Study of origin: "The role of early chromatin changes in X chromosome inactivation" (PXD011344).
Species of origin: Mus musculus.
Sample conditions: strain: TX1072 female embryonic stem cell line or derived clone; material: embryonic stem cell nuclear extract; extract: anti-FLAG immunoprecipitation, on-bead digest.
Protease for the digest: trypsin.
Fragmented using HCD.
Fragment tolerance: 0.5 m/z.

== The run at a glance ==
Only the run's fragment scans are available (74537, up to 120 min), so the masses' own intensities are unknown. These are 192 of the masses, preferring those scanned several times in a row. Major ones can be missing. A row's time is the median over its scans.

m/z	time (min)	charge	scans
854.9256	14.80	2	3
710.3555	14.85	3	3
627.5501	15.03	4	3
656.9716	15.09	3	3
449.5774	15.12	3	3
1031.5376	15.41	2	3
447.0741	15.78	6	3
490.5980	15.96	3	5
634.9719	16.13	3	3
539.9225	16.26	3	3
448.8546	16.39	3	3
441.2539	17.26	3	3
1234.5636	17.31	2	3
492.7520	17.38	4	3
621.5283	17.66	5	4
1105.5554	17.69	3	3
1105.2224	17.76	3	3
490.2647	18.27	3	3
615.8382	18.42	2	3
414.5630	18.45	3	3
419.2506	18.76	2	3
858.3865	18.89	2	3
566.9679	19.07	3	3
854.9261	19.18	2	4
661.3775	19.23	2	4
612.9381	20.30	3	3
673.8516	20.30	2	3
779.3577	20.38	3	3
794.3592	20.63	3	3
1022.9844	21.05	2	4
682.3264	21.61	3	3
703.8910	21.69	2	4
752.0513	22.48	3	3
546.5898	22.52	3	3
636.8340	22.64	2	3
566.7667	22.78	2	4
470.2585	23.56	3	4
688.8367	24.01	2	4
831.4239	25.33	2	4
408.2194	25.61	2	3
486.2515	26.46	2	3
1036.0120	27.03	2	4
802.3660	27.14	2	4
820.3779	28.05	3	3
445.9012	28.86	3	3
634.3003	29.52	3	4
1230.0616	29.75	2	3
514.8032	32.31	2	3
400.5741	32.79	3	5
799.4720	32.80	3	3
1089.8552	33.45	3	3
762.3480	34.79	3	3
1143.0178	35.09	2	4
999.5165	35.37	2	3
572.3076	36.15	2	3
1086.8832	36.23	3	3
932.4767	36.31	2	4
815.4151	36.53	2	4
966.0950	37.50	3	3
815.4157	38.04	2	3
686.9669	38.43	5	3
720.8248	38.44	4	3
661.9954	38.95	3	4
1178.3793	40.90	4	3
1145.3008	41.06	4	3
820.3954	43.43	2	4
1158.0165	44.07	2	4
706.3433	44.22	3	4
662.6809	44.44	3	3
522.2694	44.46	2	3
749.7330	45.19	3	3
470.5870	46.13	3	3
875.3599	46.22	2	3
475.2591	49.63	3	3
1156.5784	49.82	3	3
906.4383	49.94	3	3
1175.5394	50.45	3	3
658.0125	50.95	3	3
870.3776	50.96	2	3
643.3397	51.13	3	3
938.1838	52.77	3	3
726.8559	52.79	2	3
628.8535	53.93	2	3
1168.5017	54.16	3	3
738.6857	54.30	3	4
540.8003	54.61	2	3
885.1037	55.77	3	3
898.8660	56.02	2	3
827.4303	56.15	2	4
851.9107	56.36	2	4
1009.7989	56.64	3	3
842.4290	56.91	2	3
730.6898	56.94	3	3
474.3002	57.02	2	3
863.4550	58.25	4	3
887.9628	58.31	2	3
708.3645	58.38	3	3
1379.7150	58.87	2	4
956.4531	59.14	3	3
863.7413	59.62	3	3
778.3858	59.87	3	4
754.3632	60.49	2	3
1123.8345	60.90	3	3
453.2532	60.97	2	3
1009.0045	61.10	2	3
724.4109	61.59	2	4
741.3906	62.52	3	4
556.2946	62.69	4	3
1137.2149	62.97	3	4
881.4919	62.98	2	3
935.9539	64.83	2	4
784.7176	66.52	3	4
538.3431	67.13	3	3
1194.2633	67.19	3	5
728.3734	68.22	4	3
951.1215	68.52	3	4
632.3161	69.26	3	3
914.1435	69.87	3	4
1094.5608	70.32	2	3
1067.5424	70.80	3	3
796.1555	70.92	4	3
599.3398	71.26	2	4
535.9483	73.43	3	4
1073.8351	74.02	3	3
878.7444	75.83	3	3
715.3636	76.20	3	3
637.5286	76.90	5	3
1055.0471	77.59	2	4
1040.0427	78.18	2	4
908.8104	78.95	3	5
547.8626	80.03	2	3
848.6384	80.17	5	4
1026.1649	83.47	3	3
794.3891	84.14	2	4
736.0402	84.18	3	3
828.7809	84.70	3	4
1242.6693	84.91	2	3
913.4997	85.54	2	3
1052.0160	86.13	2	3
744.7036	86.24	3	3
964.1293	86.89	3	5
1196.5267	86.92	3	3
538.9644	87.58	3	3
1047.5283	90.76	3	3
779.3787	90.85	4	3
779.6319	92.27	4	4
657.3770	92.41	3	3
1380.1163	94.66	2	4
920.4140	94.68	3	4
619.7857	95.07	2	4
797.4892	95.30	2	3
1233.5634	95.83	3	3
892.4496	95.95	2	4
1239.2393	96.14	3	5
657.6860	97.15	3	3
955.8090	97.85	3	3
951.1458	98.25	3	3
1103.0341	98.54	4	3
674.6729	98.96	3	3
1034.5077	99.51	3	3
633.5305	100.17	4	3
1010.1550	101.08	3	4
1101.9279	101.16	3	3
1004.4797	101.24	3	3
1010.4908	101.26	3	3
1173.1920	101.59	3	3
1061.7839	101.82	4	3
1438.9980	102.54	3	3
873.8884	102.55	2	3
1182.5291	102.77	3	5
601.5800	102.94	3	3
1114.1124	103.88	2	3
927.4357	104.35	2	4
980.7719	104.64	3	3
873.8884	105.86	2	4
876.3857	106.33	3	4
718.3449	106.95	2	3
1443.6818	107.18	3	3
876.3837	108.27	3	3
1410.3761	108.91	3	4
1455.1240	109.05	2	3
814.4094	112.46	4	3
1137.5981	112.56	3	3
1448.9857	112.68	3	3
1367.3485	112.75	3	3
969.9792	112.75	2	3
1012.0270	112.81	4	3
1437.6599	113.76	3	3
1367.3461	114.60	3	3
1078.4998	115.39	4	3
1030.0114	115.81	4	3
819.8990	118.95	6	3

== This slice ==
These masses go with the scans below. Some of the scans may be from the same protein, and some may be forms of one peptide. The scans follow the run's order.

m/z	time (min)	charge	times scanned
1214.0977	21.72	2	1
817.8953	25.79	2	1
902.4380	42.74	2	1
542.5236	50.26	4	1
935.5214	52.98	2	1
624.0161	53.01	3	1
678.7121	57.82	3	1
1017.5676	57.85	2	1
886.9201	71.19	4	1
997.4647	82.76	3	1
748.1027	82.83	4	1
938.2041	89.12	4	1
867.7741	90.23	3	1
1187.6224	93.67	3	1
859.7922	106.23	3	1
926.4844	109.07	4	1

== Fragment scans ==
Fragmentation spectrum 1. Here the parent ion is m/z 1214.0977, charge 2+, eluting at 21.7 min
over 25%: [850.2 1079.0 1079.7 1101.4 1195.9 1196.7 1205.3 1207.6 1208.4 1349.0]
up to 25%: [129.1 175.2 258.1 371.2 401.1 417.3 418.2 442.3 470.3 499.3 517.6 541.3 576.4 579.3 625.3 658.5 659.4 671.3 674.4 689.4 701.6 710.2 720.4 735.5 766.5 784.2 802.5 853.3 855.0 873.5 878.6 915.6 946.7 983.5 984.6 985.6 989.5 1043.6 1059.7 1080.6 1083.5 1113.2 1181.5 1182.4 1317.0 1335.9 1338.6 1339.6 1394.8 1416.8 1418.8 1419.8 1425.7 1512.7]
Suggested sequence: IISGSSGSLLSSGSQESDSSQSAKK
ID confidence: 0.90
What each peak is: 1205.3 -> precursor-H2O++, 1101.4 -> y23++, 850.2 -> y8, 915.6 -> b10, 671.3 -> b8-H2O, 735.5 -> y7, 1338.6 -> y13, 371.2 -> b4, 984.6 -> b11-H2O, 802.5 -> b9, 1512.7 -> y15, 1339.6 -> y13 isotope, 129.1 -> y1-H2O, 689.4 -> b8, 258.1 -> y2-NH3, 1425.7 -> y14

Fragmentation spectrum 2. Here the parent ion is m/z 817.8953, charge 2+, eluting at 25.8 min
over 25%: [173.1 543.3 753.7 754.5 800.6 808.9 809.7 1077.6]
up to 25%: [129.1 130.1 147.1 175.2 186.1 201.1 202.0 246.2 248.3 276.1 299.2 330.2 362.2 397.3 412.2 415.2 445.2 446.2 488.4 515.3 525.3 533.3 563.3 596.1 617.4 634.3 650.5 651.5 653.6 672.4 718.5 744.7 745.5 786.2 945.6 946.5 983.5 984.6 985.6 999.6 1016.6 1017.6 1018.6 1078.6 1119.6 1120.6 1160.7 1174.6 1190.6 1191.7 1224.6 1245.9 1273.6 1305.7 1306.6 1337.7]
Suggested sequence: SLEDACAEAQRVNTK
ID confidence: 0.99
What each peak is: 809.7 -> precursor-NH3++, 808.9 -> precursor-H2O++, 173.1 -> a2, 745.5 -> y6, 201.1 -> b2, 1119.6 -> y10, 596.1 -> y11++, 1016.6 -> y9, 129.1 -> y1-H2O, 1120.6 -> y10 isotope, 1305.7 -> y12, 653.6 -> y12++, 945.6 -> y8, 248.3 -> y2, 1017.6 -> y9 isotope, 1190.6 -> y11, 1306.6 -> y12 isotope, 1191.7 -> y11 isotope, 445.2 -> b4, 147.1 -> y1, 617.4 -> y5, 362.2 -> y3, 1273.6 -> b12, 672.4 -> b7-H2O, 946.5 -> y8 isotope, 1174.6 -> b11, 999.6 -> y9-NH3, 330.2 -> b3, 488.4 -> a5

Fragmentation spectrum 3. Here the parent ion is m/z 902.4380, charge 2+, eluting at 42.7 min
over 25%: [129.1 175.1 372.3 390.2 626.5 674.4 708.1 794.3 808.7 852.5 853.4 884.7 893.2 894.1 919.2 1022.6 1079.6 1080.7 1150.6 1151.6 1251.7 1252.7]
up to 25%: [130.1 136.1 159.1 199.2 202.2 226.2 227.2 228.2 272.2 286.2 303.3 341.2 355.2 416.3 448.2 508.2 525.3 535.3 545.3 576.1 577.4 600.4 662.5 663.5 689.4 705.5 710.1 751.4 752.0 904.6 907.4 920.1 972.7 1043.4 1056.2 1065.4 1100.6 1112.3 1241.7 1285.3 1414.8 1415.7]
Suggested sequence: TSNSYTAGGLFKESWR
ID confidence: 0.99
What each peak is: 1079.6 -> y9, 1251.7 -> y11, 893.2 -> precursor-H2O++, 1150.6 -> y10, 1252.7 -> y11 isotope, 852.5 -> y6, 1080.7 -> y9 isotope, 808.7 -> y14++, 175.1 -> y1, 1151.6 -> y10 isotope, 1022.6 -> y8, 626.5 -> y11++, 708.1 -> y12++, 390.2 -> b4, 372.3 -> b4-H2O, 448.2 -> y3, 705.5 -> y5, 577.4 -> y4, 751.4 -> y13++, 576.1 -> y10++, 136.1 -> Y immonium, 1414.8 -> y12, 535.3 -> b5-H2O, 525.3 -> a5, 159.1 -> W immonium, 286.2 -> b3-NH3, 1415.7 -> y12 isotope, 303.3 -> b3

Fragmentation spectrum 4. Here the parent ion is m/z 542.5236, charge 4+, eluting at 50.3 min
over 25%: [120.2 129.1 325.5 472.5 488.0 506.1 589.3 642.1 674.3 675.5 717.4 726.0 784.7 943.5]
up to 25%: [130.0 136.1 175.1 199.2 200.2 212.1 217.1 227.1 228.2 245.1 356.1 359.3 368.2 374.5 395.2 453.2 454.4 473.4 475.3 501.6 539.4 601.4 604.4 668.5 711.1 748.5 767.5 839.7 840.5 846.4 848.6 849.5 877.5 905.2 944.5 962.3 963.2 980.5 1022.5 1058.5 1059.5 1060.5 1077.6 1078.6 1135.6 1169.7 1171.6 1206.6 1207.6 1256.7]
Suggested sequence: FPNLQFAYKDPEKNWNR
ID confidence: 0.99
What each peak is: 472.5 -> y7++ or b4, 674.3 -> y16+++, 784.7 -> y12++, 120.2 -> F immonium, 717.4 -> y5, 943.5 -> y7, 589.3 -> y4, 726.0 -> b12++, 711.1 -> y11++, 475.3 -> y3, 227.1 -> b2-H2O, 136.1 -> Y immonium, 944.5 -> y7 isotope, 848.6 -> y13++, 359.3 -> b3 or y5++, 905.2 -> y14++, 175.1 -> y1, 217.1 -> a2, 962.3 -> y15++, 846.4 -> y6, 839.7 -> y13-H2O++, 245.1 -> b2, 1058.5 -> y8, 374.5 -> b6++, 1059.5 -> y8 isotope, 1206.6 -> b10-H2O

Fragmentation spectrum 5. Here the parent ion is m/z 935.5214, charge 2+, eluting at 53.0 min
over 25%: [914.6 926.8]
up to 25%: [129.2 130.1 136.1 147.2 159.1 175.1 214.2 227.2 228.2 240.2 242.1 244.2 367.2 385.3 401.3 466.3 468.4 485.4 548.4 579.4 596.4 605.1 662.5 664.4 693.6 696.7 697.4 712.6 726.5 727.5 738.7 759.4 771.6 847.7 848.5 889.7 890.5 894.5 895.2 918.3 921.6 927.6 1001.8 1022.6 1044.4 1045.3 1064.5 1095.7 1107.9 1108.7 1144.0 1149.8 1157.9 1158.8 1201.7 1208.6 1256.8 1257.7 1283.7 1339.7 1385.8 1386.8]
Suggested sequence: QISRPSAAGINLMIGSVR
ID confidence: 0.99
What each peak is: 926.8 -> precursor-H2O++, 1385.8 -> y14, 175.1 -> y1, 889.7 -> y8, 1095.7 -> b11, 1386.8 -> y14 isotope, 605.1 -> b12++, 485.4 -> b4, 468.4 -> b4-NH3, 214.2 -> a2, 771.6 -> y15++, 242.1 -> b2, 693.6 -> y14++, 1201.7 -> y12, 662.5 -> y6, 712.6 -> a7, 1208.6 -> b12, 401.3 -> y4-NH3, 1339.7 -> b13

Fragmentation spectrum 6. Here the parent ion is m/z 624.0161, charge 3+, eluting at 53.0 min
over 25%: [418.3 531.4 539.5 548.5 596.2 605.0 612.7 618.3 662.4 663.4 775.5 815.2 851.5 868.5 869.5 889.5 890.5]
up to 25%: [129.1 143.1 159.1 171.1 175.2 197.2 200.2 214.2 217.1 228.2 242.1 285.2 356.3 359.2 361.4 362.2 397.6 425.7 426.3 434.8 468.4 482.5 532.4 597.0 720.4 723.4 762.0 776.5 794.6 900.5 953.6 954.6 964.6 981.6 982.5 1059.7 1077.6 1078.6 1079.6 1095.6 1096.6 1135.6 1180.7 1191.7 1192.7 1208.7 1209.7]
Same neutral mass as scan 5, in a different charge state and at about the same time. Shared peaks include scan 5's b2, b11, b12, b12++, y1, y6 and y8.
Suggested sequence: QISRPSAAGINLMIGSVR
ID confidence: 0.99
What each peak is: 662.4 -> y6, 531.4 -> y5, 418.3 -> y4, 539.5 -> b11-H2O++, 868.5 -> b9, 889.5 -> y8, 548.5 -> b11++, 618.3 -> precursor-H2O+++, 775.5 -> y7, 815.2 -> y16++, 663.4 -> y6 isotope, 890.5 -> y8 isotope, 605.0 -> b12++, 869.5 -> b9 isotope, 981.6 -> b10, 532.4 -> y5 isotope, 1095.6 -> b11, 425.7 -> b9-H2O++, 482.5 -> b10-H2O++, 1078.6 -> b11-NH3, 214.2 -> a2, 776.5 -> y7 isotope, 1096.6 -> b11 isotope, 434.8 -> b9++, 964.6 -> b10-NH3, 723.4 -> b7-NH3, 982.5 -> b10 isotope, 175.2 -> y1, 361.4 -> y3, 1079.6 -> b11-NH3 isotope, 242.1 -> b2, 1208.7 -> b12, 1059.7 -> y10, 1077.6 -> b11-H2O, 1180.7 -> a12, 1209.7 -> b12 isotope, 1191.7 -> b12-NH3

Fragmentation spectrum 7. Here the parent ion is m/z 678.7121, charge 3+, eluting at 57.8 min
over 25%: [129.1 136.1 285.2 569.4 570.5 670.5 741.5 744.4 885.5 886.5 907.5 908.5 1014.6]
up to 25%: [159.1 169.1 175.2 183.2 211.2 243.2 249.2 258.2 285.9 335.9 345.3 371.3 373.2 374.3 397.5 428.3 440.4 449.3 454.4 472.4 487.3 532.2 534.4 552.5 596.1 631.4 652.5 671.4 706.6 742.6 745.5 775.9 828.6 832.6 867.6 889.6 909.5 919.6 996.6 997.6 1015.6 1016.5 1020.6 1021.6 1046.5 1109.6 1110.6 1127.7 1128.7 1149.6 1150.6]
Suggested sequence: IKEYPLYIEGSATPVVVR
ID confidence: 0.99
What each peak is: 569.4 -> y5, 885.5 -> y9, 136.1 -> Y immonium, 907.5 -> b7, 1014.6 -> y10, 670.5 -> y6, 886.5 -> y9 isotope, 744.4 -> b6, 285.2 -> y5++, 741.5 -> y7, 570.5 -> y5 isotope, 908.5 -> b7 isotope, 828.6 -> y8, 1015.6 -> y10 isotope, 832.6 -> y15++, 996.6 -> y10-H2O, 1020.6 -> b8, 867.6 -> y9-H2O, 671.4 -> y6 isotope, 175.2 -> y1, 373.2 -> y3, 742.6 -> y7 isotope, 889.6 -> b7-H2O, 745.5 -> b6 isotope, 472.4 -> y4, 454.4 -> b7++ or y4-H2O, 652.5 -> y6-H2O, 534.4 -> b4, 371.3 -> b3, 335.9 -> y6++, 1021.6 -> b8 isotope, 997.6 -> y10-H2O isotope, 1127.7 -> y11, 631.4 -> b5, 552.5 -> y5-NH3, 1149.6 -> b9, 1150.6 -> b9 isotope, 1109.6 -> y11-H2O, 1128.7 -> y11 isotope

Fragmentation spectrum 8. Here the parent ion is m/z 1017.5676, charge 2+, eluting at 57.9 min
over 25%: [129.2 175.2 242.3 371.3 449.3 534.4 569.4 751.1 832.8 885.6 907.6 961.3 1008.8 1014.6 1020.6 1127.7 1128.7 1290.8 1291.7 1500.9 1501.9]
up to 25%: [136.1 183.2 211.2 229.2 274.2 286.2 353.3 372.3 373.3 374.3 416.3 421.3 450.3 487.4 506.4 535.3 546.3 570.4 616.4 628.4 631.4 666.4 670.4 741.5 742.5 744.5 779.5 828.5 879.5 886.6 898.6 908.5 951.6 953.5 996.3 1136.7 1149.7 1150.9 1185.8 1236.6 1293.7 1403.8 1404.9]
Same neutral mass as scan 7, at another charge and at about the same time. The peaks in common include scan 7's y5, y6, y7, y8, y9, y10, y11 and y15++.
Suggested sequence: IKEYPLYIEGSATPVVVR
ID confidence: 0.99
What each peak is: 1014.6 -> y10, 1127.7 -> y11, 1500.9 -> y14, 885.6 -> y9, 1290.8 -> y12, 832.8 -> y15++, 534.4 -> b4, 1501.9 -> y14 isotope, 371.3 -> b3, 961.3 -> y17++, 242.3 -> b2, 751.1 -> y14++, 1128.7 -> y11 isotope, 1008.8 -> precursor-H2O++, 569.4 -> y5, 1291.7 -> y12 isotope, 907.6 -> b7, 1020.6 -> b8, 175.2 -> y1, 741.5 -> y7, 1149.7 -> b9, 506.4 -> a4, 886.6 -> y9 isotope, 828.5 -> y8, 744.5 -> b6, 1403.8 -> y13, 136.1 -> Y immonium, 670.4 -> y6, 879.5 -> a7, 908.5 -> b7 isotope, 353.3 -> b3-H2O, 1293.7 -> b11, 631.4 -> b5, 372.3 -> b3 isotope, 274.2 -> y2, 535.3 -> b4 isotope, 373.3 -> y3, 1404.9 -> y13 isotope, 742.5 -> y7 isotope, 570.4 -> y5 isotope

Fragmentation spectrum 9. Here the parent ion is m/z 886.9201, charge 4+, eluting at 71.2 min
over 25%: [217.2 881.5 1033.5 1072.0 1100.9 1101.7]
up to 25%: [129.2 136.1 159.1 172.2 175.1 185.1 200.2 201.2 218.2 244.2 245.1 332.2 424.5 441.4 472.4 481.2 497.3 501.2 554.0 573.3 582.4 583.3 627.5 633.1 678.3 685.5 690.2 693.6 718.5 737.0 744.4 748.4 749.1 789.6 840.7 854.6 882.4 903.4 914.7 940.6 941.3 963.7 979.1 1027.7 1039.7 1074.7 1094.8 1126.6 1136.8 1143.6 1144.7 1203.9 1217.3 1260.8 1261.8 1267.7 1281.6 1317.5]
Suggested sequence: MLSDYDWINAEKHLFGQPNSAYDFKTNNPK picked at isotope +1
ID confidence: 0.65
Could also be: MLSDYDWIN[+0.9840]AEKHLFGQPNSAYDFKTNNPK (0.30)
Deamidation and a 13C precursor both add about 1 Da.
What each peak is under the best match: 1100.9 -> y28+++ or b28+++, 217.2 -> a2, 1033.5 -> y26+++, 979.1 -> y25+++, 245.1 -> b2, 914.7 -> y16++, 840.7 -> y15++ or y22+++, 136.1 -> Y immonium, 1260.8 -> y22++, 1126.6 -> y9, 129.2 -> y1-H2O, 940.6 -> y24+++, 963.7 -> y8, 244.2 -> y2, 1039.7 -> y18++, 159.1 -> W immonium, 693.6 -> y18+++, 1267.7 -> y11-NH3, 1317.5 -> y23++, 573.3 -> y5, 1203.9 -> y21++, 582.4 -> a5, 332.2 -> b3, 472.4 -> y4

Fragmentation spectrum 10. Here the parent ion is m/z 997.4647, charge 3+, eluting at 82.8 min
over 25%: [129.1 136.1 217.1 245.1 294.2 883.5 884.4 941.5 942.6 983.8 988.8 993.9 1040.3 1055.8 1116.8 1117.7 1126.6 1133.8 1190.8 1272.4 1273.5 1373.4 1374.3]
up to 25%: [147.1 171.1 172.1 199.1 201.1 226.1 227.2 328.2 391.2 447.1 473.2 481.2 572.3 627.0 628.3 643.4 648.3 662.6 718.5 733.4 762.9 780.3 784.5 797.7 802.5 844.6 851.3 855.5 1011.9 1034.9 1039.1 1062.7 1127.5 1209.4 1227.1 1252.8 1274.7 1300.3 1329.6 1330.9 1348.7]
Suggested sequence: MLSDYDWINAEKHLFGQPNSAYDFK picked at isotope +1
ID confidence: 0.90
What each peak is: 217.1 -> a2, 1373.4 -> y23++, 1126.6 -> y10, 1190.8 -> y20++, 941.5 -> y8, 1040.3 -> y18++, 245.1 -> b2, 129.1 -> y1-H2O, 1272.4 -> y21++, 294.2 -> y2, 136.1 -> Y immonium, 983.8 -> y17++, 1348.7 -> b23++, 1127.5 -> y10 isotope, 1329.6 -> y22++, 643.4 -> y5, 391.2 -> y3-H2O, 147.1 -> y1, 802.5 -> b13++, 572.3 -> y4

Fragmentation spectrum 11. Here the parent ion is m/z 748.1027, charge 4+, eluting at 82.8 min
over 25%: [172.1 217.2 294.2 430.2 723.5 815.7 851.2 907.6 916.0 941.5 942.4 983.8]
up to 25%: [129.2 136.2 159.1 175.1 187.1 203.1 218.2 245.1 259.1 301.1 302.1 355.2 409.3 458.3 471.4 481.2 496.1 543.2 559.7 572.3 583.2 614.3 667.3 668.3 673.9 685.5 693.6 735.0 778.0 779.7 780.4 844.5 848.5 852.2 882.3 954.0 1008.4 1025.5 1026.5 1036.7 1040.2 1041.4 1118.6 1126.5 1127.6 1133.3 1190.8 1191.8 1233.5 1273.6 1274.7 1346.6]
Suggested sequence: MLSDYDWINAEKHLFGQPNSAYDFK
ID confidence: 0.99
What each peak is: 217.2 -> a2, 916.0 -> y23+++, 941.5 -> y8, 983.8 -> y17++, 294.2 -> y2, 471.4 -> y8++, 136.2 -> Y immonium, 1040.2 -> y18++, 1133.3 -> y19++, 245.1 -> b2, 848.5 -> y21+++, 129.2 -> y1-H2O, 1190.8 -> y20++, 1126.5 -> y10, 159.1 -> W immonium, 844.5 -> y7, 1273.6 -> y11, 1127.6 -> y10 isotope, 572.3 -> y4, 409.3 -> y3, 1274.7 -> y11 isotope

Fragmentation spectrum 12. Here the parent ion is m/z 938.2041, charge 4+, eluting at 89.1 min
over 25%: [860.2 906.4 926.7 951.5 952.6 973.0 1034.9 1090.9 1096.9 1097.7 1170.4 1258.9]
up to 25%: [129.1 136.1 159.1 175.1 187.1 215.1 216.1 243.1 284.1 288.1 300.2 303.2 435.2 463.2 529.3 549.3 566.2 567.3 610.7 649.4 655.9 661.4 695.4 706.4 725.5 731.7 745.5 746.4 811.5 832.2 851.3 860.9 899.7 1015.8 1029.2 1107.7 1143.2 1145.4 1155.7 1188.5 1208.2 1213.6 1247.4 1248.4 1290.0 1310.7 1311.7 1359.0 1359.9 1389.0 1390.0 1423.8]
Suggested sequence: LEGYWGEAQSLCQAVDEHLRETQAQYQALERK
ID confidence: 0.90
What each peak is: 1034.9 -> y27+++, 1096.9 -> y28+++, 973.0 -> y25+++, 906.4 -> b8, 1258.9 -> y21++ or b22++, 1015.8 -> y26+++, 1359.0 -> y23++, 1143.2 -> y19++, 215.1 -> a2, 243.1 -> b2, 300.2 -> b3, 159.1 -> W immonium, 435.2 -> a4, 136.1 -> Y immonium, 649.4 -> b5, 1208.2 -> b21++, 1107.7 -> y18++, 129.1 -> y1-H2O, 706.4 -> b6, 463.2 -> b4, 303.2 -> y2

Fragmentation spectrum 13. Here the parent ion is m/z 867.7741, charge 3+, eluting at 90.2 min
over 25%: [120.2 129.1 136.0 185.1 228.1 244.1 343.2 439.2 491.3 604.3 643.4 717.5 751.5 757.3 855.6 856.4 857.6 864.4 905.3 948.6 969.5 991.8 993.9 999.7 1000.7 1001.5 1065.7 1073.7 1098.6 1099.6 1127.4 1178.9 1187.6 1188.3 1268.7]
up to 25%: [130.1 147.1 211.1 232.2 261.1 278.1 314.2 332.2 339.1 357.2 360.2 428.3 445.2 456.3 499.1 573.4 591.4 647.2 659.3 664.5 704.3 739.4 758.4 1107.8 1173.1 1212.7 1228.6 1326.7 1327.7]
Suggested sequence: VQDLFCSVGLNVNNPHFLIMQGR
ID confidence: 0.99
What each peak is: 1098.6 -> y9, 855.6 -> y15++, 1073.7 -> y19++, 343.2 -> b3, 228.1 -> b2, 1099.6 -> y9 isotope, 948.6 -> y17++, 999.7 -> b18++, 1187.6 -> y21++, 905.3 -> y16++, 864.4 -> y7, 717.5 -> y6, 120.2 -> F immonium, 604.3 -> y5, 491.3 -> y4, 1326.7 -> y11, 456.3 -> b4, 360.2 -> y3, 211.1 -> b2-NH3, 428.3 -> a4, 232.2 -> y2, 1327.7 -> y11 isotope, 1212.7 -> y10

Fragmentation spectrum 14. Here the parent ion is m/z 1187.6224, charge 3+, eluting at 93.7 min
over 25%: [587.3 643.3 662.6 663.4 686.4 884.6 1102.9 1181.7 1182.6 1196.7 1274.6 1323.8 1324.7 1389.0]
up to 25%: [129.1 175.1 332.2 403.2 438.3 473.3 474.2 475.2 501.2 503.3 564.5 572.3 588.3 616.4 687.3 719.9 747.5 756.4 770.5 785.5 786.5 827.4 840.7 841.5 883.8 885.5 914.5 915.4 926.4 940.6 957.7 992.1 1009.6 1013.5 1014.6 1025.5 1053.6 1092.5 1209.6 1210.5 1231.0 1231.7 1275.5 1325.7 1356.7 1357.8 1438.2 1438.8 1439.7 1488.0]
Suggested sequence: AAMEALVVEVSKQ[+0.9840]PNIISQLDPVNEHMLNTIR
ID confidence: 0.50
Could also be: AAMEALVVEVSKQPN[+0.9840]IISQLDPVNEHMLNTIR (0.35)
The peaks do not settle the modification site.
What each peak is under the best match: 662.6 -> y11++, 1323.8 -> y11, 1324.7 -> y11 isotope, 1274.6 -> y22++ or b24++, 587.3 -> b6, 884.6 -> y7, 1181.7 -> precursor-H2O+++, 1389.0 -> y24++, 1102.9 -> y19++, 686.4 -> b7, 474.2 -> b5, 1438.2 -> y25++, 1438.8 -> y12, 1013.5 -> y8 or b10, 841.5 -> b16++, 785.5 -> b8, 175.1 -> y1, 926.4 -> y24+++, 1439.7 -> y12 isotope, 687.3 -> b7 isotope, 588.3 -> b6 isotope, 616.4 -> y5, 503.3 -> y4, 403.2 -> b4, 940.6 -> y16++, 885.5 -> y7 isotope, 564.5 -> y9++, 914.5 -> b9, 747.5 -> y6, 719.9 -> y12++, 840.7 -> y14++, 1488.0 -> y26++

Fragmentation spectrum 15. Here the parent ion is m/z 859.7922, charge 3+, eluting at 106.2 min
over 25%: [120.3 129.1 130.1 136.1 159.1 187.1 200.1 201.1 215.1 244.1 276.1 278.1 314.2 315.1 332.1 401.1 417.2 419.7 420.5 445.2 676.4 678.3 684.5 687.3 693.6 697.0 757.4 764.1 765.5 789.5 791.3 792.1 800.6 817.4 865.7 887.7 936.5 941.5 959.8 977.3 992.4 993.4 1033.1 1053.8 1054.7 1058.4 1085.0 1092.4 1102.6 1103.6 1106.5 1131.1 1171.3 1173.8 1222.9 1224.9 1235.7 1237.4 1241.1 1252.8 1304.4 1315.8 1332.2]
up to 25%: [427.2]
Suggested sequence: not identified

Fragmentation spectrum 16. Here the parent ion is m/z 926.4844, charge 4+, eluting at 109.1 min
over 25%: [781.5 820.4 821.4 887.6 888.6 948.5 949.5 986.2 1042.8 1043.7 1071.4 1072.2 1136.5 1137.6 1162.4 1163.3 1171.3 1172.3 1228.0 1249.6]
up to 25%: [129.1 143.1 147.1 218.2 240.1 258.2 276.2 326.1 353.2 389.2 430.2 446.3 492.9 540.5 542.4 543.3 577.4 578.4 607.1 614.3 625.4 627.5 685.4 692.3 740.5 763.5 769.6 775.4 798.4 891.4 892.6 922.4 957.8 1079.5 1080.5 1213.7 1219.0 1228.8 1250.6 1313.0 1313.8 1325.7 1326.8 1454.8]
Suggested sequence: VERLELFPVELEKDSEGLGISIIGMGAGADMGLEK
ID confidence: 0.99
What each peak is: 1162.4 -> b21-H2O++, 1136.5 -> y12, 1071.4 -> b19++, 948.5 -> y10, 887.6 -> b7, 820.4 -> y8, 1137.6 -> y12 isotope, 1171.3 -> b21++, 1042.8 -> b18++, 888.6 -> b7 isotope, 1228.0 -> b22++, 949.5 -> y10 isotope, 986.2 -> b17++, 781.5 -> b21+++, 1249.6 -> y13, 821.4 -> y8 isotope, 1079.5 -> y11, 891.4 -> y9, 577.4 -> y5, 763.5 -> y7, 1313.0 -> b24++, 1080.5 -> y11 isotope, 1250.6 -> y13 isotope, 740.5 -> b6, 446.3 -> y4, 692.3 -> y6, 957.8 -> b16++, 258.2 -> y2-H2O, 276.2 -> y2, 627.5 -> b5, 607.1 -> b10++, 625.4 -> y13++, 1325.7 -> b11, 389.2 -> y3, 492.9 -> b8++, 1454.8 -> b12, 542.4 -> b9++, 147.1 -> y1, 1326.8 -> b11 isotope, 578.4 -> y5 isotope, 540.5 -> y11++, 129.1 -> y1-H2O

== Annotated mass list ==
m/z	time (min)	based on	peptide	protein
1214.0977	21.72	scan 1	IISGSSGSLLSSGSQESDSSQSAKK	Frmd4a
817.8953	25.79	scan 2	SLEDACAEAQRVNTK	Smc2
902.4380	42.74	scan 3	TSNSYTAGGLFKESWR	Frmd4a
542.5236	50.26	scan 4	FPNLQFAYKDPEKNWNR	Smc2
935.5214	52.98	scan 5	QISRPSAAGINLMIGSVR	Dhx9
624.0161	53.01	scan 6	QISRPSAAGINLMIGSVR	Dhx9
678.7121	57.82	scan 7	IKEYPLYIEGSATPVVVR	Frmd4a
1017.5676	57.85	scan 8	IKEYPLYIEGSATPVVVR	Frmd4a
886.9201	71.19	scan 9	MLSDYDWINAEKHLFGQPNSAYDFKTNNPK picked at isotope +1 (uncertain)	Smc2
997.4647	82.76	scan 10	MLSDYDWINAEKHLFGQPNSAYDFK picked at isotope +1	Smc2
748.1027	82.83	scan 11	MLSDYDWINAEKHLFGQPNSAYDFK	Smc2
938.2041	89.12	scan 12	LEGYWGEAQSLCQAVDEHLRETQAQYQALERK	Ppp1r9b
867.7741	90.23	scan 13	VQDLFCSVGLNVNNPHFLIMQGR	Smc2
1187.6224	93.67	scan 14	AAMEALVVEVSKQ[+0.9840]PNIISQLDPVNEHMLNTIR (site uncertain)	Dhx9
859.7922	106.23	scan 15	unknown	-
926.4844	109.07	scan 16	VERLELFPVELEKDSEGLGISIIGMGAGADMGLEK	Ppp1r9b

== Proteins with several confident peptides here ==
- Scans 1, 3, 7 and 8: 3 peptides of FERM domain-containing protein 4A (Frmd4a, Q8BIE6). These scans cover residues 346-370, 816-833 and 851-866 of its 1020 residues.
- Scans 2, 4, 9, 10, 11 and 13: 5 peptides of Structural maintenance of chromosomes protein 2 (Smc2, Q8CG48). These scans cover residues 127-149, 298-312, 503-519 and 934-963 of its 1191 residues.
- Scans 5, 6 and 14: 2 peptides of ATP-dependent RNA helicase A (Dhx9, O70133). These scans cover residues 1106-1155 of its 1380 residues.
- Scans 12 and 16: 2 peptides of Neurabin-2 (Ppp1r9b, Q6R891). These scans cover residues 489-523 and 723-754 of its 817 residues.